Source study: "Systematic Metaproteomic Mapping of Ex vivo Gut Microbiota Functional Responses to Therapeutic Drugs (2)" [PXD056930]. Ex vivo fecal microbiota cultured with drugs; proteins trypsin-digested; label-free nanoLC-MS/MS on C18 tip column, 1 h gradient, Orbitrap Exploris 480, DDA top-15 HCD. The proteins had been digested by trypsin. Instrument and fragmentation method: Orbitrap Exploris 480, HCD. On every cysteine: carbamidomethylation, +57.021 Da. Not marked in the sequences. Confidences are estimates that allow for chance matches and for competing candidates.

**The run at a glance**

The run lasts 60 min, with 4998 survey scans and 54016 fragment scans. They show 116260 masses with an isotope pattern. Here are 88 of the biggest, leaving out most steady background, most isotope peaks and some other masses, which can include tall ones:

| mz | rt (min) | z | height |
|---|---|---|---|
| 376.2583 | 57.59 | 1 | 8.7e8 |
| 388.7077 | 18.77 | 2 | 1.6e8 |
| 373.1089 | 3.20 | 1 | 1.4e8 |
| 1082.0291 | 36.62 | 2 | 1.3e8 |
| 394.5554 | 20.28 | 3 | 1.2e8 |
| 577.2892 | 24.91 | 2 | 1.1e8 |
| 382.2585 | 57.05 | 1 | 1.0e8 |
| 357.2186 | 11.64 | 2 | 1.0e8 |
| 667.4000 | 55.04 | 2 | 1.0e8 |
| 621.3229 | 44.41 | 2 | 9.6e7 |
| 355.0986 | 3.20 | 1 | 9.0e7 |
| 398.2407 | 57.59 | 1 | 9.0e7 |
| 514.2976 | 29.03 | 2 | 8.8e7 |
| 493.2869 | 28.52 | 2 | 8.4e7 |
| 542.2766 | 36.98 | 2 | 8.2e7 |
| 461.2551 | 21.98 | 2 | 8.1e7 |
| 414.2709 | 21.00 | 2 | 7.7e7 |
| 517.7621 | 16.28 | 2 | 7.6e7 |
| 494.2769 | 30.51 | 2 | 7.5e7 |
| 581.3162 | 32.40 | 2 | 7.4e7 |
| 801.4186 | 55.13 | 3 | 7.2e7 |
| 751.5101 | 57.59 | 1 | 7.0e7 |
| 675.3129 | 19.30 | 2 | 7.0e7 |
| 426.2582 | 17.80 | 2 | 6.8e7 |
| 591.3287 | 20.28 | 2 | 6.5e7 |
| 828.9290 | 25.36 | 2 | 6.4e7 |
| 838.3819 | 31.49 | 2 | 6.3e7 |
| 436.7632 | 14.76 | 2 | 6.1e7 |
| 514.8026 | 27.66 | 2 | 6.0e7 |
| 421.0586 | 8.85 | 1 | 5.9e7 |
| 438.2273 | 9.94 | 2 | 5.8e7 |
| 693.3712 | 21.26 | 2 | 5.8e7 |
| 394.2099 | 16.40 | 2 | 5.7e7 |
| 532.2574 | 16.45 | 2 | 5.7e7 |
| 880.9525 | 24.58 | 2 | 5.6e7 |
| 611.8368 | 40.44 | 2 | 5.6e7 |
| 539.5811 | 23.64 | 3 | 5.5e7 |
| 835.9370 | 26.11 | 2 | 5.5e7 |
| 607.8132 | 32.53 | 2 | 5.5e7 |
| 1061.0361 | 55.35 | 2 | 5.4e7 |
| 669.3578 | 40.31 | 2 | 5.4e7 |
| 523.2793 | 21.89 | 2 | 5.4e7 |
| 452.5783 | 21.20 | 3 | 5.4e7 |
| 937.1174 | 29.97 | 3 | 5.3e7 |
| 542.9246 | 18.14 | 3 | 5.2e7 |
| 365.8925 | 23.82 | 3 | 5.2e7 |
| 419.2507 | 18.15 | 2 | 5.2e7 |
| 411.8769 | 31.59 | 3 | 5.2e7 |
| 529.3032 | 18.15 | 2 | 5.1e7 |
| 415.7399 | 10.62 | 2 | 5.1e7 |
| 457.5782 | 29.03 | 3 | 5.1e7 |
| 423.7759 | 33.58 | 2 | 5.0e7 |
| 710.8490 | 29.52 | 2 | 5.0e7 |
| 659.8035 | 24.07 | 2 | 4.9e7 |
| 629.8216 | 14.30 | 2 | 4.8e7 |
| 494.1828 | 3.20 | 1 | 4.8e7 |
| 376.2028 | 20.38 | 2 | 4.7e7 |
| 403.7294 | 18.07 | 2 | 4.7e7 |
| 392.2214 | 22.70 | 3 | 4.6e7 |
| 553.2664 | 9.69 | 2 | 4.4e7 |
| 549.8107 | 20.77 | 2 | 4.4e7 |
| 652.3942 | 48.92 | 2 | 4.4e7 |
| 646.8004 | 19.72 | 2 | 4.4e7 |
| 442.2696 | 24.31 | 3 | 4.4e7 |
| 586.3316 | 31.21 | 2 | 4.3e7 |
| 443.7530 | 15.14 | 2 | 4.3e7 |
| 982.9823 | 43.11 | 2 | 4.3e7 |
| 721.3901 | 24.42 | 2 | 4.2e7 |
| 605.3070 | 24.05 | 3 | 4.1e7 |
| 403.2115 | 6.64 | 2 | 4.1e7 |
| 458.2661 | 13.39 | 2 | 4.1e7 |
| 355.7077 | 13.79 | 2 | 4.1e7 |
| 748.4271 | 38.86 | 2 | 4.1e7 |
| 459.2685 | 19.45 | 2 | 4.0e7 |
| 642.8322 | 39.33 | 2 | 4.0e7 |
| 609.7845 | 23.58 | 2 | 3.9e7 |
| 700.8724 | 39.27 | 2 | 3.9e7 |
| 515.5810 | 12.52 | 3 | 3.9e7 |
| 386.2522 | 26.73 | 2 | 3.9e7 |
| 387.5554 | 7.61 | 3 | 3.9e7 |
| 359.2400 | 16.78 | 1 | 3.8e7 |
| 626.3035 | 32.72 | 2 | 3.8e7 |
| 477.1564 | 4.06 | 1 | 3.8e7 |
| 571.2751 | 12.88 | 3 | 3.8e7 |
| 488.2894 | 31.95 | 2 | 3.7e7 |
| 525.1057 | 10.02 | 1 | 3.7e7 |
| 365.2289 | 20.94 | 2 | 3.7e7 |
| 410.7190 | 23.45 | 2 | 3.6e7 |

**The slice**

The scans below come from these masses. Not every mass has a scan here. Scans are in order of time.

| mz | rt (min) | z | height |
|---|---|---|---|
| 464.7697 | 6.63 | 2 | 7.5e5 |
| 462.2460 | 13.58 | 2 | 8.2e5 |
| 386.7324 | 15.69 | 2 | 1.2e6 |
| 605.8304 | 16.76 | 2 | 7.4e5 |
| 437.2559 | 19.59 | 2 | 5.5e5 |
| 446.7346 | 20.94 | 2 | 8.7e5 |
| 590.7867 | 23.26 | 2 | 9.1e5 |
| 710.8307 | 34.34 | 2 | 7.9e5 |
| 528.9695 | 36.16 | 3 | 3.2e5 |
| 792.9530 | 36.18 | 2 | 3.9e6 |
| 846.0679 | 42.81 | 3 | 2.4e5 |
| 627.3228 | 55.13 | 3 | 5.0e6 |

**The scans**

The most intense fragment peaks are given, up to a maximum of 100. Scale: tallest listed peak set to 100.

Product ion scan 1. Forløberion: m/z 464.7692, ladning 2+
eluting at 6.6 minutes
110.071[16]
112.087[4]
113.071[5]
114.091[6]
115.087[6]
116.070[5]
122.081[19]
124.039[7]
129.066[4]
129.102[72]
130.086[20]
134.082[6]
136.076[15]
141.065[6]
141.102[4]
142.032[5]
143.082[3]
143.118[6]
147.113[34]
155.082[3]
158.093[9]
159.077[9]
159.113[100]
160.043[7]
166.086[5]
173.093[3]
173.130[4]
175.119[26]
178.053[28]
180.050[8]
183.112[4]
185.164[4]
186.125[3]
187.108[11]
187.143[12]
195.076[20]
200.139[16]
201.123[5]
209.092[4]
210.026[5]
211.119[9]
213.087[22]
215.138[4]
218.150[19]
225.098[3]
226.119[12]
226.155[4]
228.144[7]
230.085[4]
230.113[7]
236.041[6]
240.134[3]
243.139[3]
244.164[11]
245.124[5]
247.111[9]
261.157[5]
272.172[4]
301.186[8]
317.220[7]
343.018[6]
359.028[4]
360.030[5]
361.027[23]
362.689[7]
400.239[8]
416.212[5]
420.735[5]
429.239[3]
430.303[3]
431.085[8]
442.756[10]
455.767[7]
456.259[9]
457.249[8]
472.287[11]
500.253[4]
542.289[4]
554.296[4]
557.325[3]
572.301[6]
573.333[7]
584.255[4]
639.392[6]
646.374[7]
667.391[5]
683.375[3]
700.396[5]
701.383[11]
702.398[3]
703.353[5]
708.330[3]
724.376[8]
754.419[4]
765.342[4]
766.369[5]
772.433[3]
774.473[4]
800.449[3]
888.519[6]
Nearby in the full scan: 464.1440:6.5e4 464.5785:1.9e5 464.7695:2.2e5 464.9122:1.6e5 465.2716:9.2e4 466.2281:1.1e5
Best hit: ARQTPISR
Est. probability: 85%
Alternatives: none
Labelled peaks: 175.119 is y1, 701.383 is y6, 472.287 is y4, 158.093 is y1-NH3, 456.259 is precursor-NH3 2+, 211.119 is b2-NH3, 457.249 is b4, 228.144 is b2, 455.767 is precursor-H2O 2+, 573.333 is y5, 639.392 is a6, 245.124 is y2-NH3, 667.391 is b6, 420.735 is y7-NH3 2+, 754.419 is b7, 112.087 is Imm-R-NH3, 554.296 is b5, 683.375 is y6-H2O

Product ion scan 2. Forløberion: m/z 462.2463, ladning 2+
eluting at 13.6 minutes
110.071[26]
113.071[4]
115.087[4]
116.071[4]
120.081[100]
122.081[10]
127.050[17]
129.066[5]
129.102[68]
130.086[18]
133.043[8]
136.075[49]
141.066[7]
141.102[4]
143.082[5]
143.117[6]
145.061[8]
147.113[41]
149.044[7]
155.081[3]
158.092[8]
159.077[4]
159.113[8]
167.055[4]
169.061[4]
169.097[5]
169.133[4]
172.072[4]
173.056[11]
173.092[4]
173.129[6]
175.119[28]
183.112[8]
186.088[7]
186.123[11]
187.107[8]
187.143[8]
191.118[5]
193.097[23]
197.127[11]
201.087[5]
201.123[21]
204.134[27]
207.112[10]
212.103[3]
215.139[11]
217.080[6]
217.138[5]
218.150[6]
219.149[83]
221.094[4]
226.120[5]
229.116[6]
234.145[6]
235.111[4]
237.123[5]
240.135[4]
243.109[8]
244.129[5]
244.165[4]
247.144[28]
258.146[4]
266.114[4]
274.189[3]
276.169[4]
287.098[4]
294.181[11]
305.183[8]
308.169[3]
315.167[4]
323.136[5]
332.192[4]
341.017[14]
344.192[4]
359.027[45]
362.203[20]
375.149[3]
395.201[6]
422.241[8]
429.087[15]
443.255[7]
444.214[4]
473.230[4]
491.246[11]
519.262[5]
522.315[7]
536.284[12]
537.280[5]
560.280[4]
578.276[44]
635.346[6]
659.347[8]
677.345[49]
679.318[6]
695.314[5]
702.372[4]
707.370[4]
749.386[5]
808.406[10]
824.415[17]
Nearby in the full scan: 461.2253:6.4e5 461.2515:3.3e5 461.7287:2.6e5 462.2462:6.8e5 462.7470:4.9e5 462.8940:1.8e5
Best hit: VFVSEGTGK
Est. probability: 99%
Alternatives: none
Labelled peaks: 120.081 is Imm-F, 219.149 is a2, 129.102 is y1-H2O, 677.345 is y7, 578.276 is y6, 147.113 is y1, 247.144 is b2, 204.134 is y2, 362.203 is y4, 130.086 is y1-NH3, 824.415 is y8, 186.123 is y2-H2O, 491.246 is y5, 187.107 is y2-NH3, 305.183 is y3, 237.123 is y5-H2O 2+, 344.192 is y4-H2O, 473.230 is y5-H2O, 173.092 is y4-NH3 2+, 375.149 is int(SEGT)

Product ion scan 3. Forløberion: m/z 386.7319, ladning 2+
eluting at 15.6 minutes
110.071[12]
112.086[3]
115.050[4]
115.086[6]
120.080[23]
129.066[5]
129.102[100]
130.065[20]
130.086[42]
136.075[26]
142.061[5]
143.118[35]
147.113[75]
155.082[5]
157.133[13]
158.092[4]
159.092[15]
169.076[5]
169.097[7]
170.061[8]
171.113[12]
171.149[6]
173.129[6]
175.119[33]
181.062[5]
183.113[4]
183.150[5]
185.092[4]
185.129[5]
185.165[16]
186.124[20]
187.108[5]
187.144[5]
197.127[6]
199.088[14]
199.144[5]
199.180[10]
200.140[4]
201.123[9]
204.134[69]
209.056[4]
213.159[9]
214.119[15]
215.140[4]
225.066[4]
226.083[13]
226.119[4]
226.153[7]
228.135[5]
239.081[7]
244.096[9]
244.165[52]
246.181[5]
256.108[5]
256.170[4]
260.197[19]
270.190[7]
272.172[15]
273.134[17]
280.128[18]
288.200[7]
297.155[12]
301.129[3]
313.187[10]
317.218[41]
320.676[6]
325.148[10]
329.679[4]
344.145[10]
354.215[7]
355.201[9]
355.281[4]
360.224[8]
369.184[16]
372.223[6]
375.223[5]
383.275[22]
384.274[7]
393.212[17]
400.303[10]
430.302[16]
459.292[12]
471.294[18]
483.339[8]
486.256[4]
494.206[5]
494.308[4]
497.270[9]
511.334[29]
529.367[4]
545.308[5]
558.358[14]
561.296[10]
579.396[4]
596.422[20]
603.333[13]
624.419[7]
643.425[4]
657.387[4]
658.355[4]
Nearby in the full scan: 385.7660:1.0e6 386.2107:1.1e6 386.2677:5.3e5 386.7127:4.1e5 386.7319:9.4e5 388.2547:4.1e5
Best hit: no confident match

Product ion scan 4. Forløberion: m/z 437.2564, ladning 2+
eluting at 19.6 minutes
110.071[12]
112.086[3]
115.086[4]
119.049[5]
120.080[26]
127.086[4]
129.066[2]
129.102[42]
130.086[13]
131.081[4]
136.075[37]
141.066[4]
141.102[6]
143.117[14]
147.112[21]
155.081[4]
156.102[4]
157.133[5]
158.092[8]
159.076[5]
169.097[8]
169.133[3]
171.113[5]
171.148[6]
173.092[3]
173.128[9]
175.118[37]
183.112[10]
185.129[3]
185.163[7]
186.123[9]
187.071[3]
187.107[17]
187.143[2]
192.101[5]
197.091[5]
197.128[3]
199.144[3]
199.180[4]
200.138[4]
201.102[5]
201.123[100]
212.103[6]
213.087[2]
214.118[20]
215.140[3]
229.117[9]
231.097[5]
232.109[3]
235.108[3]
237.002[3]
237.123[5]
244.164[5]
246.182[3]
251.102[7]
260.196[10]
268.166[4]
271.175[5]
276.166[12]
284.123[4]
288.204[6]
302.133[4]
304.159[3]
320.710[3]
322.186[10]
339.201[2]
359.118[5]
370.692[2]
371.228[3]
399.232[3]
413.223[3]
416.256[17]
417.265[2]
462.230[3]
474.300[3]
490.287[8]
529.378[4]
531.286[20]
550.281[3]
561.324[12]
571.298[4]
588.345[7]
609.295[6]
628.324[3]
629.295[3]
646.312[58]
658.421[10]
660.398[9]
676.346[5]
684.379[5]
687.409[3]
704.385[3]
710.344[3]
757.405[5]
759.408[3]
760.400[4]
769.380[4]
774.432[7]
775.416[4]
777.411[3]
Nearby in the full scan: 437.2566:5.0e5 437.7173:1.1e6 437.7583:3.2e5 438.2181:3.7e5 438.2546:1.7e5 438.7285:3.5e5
Best hit: VNVATELK
Est. probability: 99%
Alternatives: none
Labelled peaks: 129.102 is y1-H2O, 147.112 is y1, 214.118 is b2, 130.086 is y1-NH3, 561.324 is y5, 322.186 is y6-NH3 2+, 260.196 is y2, 186.123 is a2, 660.398 is y6, 490.287 is y4, 774.432 is y7, 197.091 is b2-NH3, 757.405 is y7-NH3, 371.228 is y3-H2O

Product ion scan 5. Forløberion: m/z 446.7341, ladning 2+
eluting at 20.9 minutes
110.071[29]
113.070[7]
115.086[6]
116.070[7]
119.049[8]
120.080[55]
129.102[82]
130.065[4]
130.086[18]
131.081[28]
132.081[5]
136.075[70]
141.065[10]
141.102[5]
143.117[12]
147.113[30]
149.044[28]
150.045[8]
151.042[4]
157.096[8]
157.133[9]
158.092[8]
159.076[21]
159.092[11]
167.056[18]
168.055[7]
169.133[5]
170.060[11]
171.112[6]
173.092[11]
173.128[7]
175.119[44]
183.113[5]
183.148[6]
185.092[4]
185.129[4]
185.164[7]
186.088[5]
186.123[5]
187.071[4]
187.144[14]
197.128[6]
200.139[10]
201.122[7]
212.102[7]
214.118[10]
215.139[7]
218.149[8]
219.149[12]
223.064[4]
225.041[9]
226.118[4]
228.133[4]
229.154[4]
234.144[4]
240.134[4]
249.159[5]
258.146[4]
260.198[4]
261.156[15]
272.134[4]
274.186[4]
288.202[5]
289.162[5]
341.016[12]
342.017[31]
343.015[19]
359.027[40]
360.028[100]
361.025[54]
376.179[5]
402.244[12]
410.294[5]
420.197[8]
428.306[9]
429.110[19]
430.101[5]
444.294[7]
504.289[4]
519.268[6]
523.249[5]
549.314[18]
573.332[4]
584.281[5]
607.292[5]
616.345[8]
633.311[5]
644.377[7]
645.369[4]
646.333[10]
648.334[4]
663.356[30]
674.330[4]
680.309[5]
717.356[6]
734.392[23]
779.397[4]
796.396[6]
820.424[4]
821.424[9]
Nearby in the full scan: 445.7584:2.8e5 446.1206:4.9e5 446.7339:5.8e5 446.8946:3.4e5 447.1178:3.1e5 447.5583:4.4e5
Best hit: ASANFNLR
Est. probability: 99%
Alternatives: none
Labelled peaks: 120.080 is Imm-F, 175.119 is y1, 663.356 is y5, 131.081 is a2, 734.392 is y6, 159.076 is b2, 549.314 is y4, 402.244 is y3, 141.065 is b2-H2O, 646.333 is y5-NH3, 821.424 is y7, 158.092 is y1-NH3, 212.102 is b3-H2O, 288.202 is y2

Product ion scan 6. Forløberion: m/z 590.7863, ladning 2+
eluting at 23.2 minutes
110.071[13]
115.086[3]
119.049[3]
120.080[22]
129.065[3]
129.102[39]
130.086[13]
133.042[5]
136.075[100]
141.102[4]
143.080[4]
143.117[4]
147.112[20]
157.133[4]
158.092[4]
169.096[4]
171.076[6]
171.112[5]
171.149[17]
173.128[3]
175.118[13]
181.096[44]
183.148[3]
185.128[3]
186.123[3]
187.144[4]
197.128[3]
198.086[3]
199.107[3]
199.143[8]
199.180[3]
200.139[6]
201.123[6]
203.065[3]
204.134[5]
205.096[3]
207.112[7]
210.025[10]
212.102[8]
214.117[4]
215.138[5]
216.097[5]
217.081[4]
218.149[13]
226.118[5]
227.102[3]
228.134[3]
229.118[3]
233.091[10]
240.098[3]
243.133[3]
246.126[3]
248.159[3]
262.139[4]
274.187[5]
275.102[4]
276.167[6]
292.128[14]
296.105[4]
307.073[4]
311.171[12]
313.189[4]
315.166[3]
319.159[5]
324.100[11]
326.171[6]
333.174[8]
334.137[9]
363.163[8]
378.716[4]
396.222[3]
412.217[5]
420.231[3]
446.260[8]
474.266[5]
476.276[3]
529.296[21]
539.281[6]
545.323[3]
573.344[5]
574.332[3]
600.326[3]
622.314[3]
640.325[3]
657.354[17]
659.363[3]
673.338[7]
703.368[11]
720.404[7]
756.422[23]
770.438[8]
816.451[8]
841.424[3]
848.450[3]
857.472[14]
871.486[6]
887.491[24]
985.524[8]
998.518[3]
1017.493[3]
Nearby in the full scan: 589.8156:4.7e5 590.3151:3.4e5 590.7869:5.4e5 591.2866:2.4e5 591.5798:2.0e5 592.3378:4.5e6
Best hit: YCTPNVIDAK
Est. probability: 99%
Alternatives: none
Labelled peaks: 136.075 is Imm-Y, 129.102 is y1-H2O, 756.422 is y7, 147.112 is y1, 857.472 is y8, 130.086 is y1-NH3, 218.149 is y2, 311.171 is int(PNV), 324.100 is b2, 333.174 is y3, 446.260 is y4, 201.123 is y2-NH3, 200.139 is y2-H2O, 539.281 is int(PNVID), 412.217 is int(TPNV), 133.042 is Imm-C(cam), 378.716 is y7 2+, 296.105 is a2, 1017.493 is y9, 545.323 is y5, 420.231 is y8-H2O 2+, 659.363 is y6, 315.166 is y3-H2O

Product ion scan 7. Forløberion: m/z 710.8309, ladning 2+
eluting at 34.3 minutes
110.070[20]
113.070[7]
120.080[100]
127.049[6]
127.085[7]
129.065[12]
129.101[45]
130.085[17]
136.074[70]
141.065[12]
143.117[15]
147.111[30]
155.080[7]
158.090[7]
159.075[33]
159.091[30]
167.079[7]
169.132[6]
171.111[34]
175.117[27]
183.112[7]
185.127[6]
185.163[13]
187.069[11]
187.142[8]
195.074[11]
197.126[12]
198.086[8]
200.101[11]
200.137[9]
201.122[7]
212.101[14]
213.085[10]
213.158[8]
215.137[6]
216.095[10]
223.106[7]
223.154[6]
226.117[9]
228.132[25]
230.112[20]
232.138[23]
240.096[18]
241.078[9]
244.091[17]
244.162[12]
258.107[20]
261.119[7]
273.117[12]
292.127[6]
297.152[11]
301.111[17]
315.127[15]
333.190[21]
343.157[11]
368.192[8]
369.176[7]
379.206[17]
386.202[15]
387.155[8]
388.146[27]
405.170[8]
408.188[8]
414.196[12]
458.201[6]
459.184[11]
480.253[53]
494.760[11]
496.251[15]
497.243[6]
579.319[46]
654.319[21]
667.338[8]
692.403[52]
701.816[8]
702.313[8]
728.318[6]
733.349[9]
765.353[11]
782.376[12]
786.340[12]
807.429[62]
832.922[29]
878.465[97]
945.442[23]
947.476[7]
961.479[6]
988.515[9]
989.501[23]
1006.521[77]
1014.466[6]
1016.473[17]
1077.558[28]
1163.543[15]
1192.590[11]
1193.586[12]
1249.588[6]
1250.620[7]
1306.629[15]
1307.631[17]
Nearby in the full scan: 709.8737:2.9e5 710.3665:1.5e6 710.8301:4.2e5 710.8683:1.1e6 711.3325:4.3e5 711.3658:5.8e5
Best hit: QEFAYQGTYWK
Est. probability: 99%
Alternatives: none
Labelled peaks: 120.080 is Imm-F, 136.074 is Imm-Y, 129.101 is y1-H2O, 147.111 is y1, 159.091 is Imm-W, 388.146 is b3-NH3, 945.442 is y7, 333.190 is y2, 654.319 is y5, 230.112 is a2, 258.107 is b2, 240.096 is b2-H2O, 1016.473 is y8, 130.085 is y1-NH3, 1163.543 is y9, 496.251 is y3, 782.376 is y6, 459.184 is b4-NH3, 765.353 is y6-NH3, 241.078 is b2-NH3, 405.170 is b3, 702.313 is precursor-NH3 2+, 701.816 is precursor-H2O 2+, 458.201 is b4-H2O

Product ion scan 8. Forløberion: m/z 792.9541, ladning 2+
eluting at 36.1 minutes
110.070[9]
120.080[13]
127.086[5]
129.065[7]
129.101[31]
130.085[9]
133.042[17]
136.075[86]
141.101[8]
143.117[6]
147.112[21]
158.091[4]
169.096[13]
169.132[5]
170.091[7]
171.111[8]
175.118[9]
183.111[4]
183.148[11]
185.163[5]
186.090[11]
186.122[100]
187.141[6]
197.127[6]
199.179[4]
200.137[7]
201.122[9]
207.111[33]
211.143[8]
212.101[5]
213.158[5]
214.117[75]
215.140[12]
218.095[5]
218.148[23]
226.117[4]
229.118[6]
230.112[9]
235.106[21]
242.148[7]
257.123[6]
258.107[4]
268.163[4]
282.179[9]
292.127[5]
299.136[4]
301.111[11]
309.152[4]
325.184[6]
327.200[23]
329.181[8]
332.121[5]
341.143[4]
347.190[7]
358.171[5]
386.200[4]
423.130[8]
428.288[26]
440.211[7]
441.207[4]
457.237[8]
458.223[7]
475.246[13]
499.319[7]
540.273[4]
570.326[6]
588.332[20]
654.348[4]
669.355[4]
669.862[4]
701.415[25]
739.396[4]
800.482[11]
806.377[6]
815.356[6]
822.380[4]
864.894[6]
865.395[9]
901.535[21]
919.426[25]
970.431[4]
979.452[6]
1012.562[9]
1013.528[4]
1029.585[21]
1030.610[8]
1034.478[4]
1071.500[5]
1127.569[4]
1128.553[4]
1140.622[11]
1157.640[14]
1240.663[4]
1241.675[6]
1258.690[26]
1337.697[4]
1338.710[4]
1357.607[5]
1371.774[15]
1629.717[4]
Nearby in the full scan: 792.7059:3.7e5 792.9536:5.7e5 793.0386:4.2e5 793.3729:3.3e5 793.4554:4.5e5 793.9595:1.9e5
Best hit: NVLTQQTVLLQEAK
Est. probability: 99%
Alternatives: none
Labelled peaks: 186.122 is a2, 214.117 is b2, 129.101 is y1-H2O, 1258.690 is y11, 701.415 is y6, 327.200 is b3, 218.148 is y2, 1029.585 is y9, 147.112 is y1, 901.535 is y8, 588.332 is y5, 1371.774 is y12, 1157.640 is y10, 475.246 is y4, 800.482 is y7, 1140.622 is y10-NH3, 1012.562 is y9-NH3, 130.085 is y1-NH3, 201.122 is y2-NH3, 230.112 is int(TQ), 329.181 is y3-H2O, 457.237 is y4-H2O, 458.223 is y4-NH3, 347.190 is y3, 200.137 is y2-H2O, 242.148 is int(LQ), 570.326 is y5-H2O, 257.123 is int(QQ), 1241.675 is y11-NH3, 213.158 is int(VL), 358.171 is int(TQQ), 185.163 is int(VL-CO), 212.101 is int(TQ-H2O), 258.107 is int(QE)

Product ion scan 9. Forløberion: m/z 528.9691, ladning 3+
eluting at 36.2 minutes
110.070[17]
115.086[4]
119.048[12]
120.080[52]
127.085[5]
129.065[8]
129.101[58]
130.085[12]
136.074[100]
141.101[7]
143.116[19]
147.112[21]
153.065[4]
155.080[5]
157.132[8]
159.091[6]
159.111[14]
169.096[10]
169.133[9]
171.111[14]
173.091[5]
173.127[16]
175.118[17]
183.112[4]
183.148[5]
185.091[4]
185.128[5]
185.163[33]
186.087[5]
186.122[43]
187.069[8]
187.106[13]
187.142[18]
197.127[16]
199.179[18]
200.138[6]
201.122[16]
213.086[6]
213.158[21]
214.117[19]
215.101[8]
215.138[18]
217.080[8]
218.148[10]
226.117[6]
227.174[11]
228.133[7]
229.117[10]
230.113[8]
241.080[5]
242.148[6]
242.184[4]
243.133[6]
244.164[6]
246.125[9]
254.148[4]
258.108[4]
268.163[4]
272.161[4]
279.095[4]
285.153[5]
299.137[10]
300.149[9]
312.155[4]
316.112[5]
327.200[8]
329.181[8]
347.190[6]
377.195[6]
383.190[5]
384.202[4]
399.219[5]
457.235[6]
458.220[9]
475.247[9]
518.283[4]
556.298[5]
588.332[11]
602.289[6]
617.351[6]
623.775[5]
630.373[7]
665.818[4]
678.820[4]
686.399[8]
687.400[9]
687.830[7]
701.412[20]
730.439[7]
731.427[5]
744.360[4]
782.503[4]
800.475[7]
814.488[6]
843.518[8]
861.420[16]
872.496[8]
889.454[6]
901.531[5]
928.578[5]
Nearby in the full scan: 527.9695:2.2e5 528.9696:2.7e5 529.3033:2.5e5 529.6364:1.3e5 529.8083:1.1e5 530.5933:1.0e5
Same neutral mass as scan 8, at another charge and at about the same time. Shared peaks include scan 8's y1, y2, y3, y4, y5, y6, y7 and y8.
Best hit: NVLTQQTVLLQEAK
Est. probability: 99%
Alternatives: none
Labelled peaks: 129.101 is y1-H2O, 186.122 is a2, 147.112 is y1, 701.412 is y6, 214.117 is b2, 201.122 is y2-NH3, 130.085 is y1-NH3, 588.332 is y5, 218.148 is y2, 458.220 is y4-NH3, 475.247 is y4, 327.200 is b3, 329.181 is y3-H2O, 800.475 is y7, 457.235 is y4-H2O, 347.190 is y3, 200.138 is y2-H2O, 556.298 is b5, 901.531 is y8

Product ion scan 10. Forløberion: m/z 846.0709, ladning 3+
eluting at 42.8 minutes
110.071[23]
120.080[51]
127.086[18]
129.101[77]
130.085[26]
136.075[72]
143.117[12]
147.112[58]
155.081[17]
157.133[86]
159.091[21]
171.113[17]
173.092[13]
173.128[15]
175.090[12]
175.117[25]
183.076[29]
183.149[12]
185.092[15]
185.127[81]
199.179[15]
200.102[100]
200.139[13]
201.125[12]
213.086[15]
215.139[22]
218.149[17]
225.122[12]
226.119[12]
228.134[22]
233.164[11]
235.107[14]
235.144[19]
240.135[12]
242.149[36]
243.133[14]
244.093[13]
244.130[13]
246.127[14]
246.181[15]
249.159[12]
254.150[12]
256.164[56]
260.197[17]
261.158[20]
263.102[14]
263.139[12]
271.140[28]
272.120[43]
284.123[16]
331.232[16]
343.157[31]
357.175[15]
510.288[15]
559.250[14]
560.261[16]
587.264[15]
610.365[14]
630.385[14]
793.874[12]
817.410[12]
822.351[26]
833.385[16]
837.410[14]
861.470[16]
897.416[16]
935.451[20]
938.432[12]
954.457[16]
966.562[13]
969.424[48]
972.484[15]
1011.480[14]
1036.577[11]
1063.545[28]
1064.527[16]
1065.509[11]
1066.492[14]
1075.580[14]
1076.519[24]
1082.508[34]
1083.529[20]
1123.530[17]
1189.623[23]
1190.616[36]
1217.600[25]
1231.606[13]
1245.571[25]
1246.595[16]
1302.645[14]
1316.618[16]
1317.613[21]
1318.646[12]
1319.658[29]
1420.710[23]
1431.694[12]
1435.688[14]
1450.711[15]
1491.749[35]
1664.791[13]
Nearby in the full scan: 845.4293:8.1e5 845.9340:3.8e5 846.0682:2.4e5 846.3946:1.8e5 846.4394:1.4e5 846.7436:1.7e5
Best hit: ALAMENLEASADEQKYFDYTVK
Est. probability: 90%
Alternatives: none
Labelled peaks: 157.133 is a2, 185.127 is b2, 129.101 is y1-H2O, 136.075 is Imm-Y, 147.112 is y1, 256.164 is b3, 120.080 is Imm-F, 1063.545 is y8, 130.085 is y1-NH3, 935.451 is y7, 1083.529 is b11-H2O, 897.416 is y15 2+, 246.181 is y2, 510.288 is y4, 357.175 is int(ENL), 1066.492 is y18-H2O 2+, 1302.645 is y10-H2O, 1435.688 is y11, 1664.791 is y14

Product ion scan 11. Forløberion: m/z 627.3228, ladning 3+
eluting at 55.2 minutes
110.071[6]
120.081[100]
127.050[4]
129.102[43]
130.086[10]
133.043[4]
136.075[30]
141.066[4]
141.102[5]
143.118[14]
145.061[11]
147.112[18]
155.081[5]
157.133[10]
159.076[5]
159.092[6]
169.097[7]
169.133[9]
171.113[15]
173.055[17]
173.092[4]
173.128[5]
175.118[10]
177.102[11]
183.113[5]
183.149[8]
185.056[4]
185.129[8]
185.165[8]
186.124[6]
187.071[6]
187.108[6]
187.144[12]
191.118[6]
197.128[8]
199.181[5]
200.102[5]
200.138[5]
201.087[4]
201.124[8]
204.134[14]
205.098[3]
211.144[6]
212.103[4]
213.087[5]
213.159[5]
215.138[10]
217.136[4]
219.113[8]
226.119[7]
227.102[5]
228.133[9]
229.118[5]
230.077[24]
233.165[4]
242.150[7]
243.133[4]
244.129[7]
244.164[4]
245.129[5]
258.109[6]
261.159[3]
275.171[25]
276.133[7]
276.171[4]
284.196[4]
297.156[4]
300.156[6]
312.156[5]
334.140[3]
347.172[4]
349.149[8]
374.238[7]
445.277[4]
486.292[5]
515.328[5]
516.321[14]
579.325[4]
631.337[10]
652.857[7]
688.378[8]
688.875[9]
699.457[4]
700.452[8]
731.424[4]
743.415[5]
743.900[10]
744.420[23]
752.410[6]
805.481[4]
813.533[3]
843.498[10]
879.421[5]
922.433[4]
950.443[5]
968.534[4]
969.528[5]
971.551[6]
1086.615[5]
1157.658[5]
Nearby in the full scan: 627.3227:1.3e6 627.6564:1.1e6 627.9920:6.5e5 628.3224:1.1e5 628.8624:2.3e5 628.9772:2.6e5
Best hit: DGGFQAFADKVLDAAVAGK
Est. probability: 99%
Alternatives: none
Labelled peaks: 120.081 is Imm-F, 129.102 is y1-H2O, 275.171 is y3, 230.077 is b3, 744.420 is y8, 147.112 is y1, 173.055 is b2, 171.113 is int(AV), 143.118 is int(AV-CO), 516.321 is y6, 204.134 is y2, 177.102 is int(GF-CO), 145.061 is a2, 743.900 is y15-NH3 2+, 130.086 is y1-NH3, 631.337 is y7, 843.498 is y9, 228.133 is int(VAG), 688.875 is y14 2+ M+1, 219.113 is int(AF), 201.124 is int(LD-CO), 688.378 is y14 2+, 185.165 is int(VL-CO), 276.133 is int(FQ), 374.238 is y4, 242.150 is int(AAV), 652.857 is y13 2+, 244.129 is int(DK), 187.071 is int(AD), 300.156 is int(LDA), 191.118 is int(AF-CO), 258.109 is int(DAA), 187.108 is y2-NH3, 186.124 is y2-H2O, 752.410 is y15 2+, 213.159 is int(VL), 743.415 is y15-H2O 2+, 229.118 is int(LD), 1086.615 is y11, 1157.658 is y12, 486.292 is y10 2+, 200.102 is int(QA), 159.076 is int(AD-CO), 579.325 is y12 2+, 347.172 is int(FQA), 445.277 is y5, 334.140 is int(FAD), 205.098 is int(GF)

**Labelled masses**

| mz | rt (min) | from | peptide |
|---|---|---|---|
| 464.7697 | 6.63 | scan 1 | ARQTPISR |
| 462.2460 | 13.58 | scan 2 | VFVSEGTGK |
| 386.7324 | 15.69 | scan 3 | unassigned |
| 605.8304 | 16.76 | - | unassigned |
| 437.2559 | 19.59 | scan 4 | VNVATELK |
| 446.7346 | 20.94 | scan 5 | ASANFNLR |
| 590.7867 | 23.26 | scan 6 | YCTPNVIDAK |
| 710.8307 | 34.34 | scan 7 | QEFAYQGTYWK |
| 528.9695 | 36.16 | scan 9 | NVLTQQTVLLQEAK |
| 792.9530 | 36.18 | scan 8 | NVLTQQTVLLQEAK |
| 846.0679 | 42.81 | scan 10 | ALAMENLEASADEQKYFDYTVK |
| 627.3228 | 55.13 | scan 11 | DGGFQAFADKVLDAAVAGK |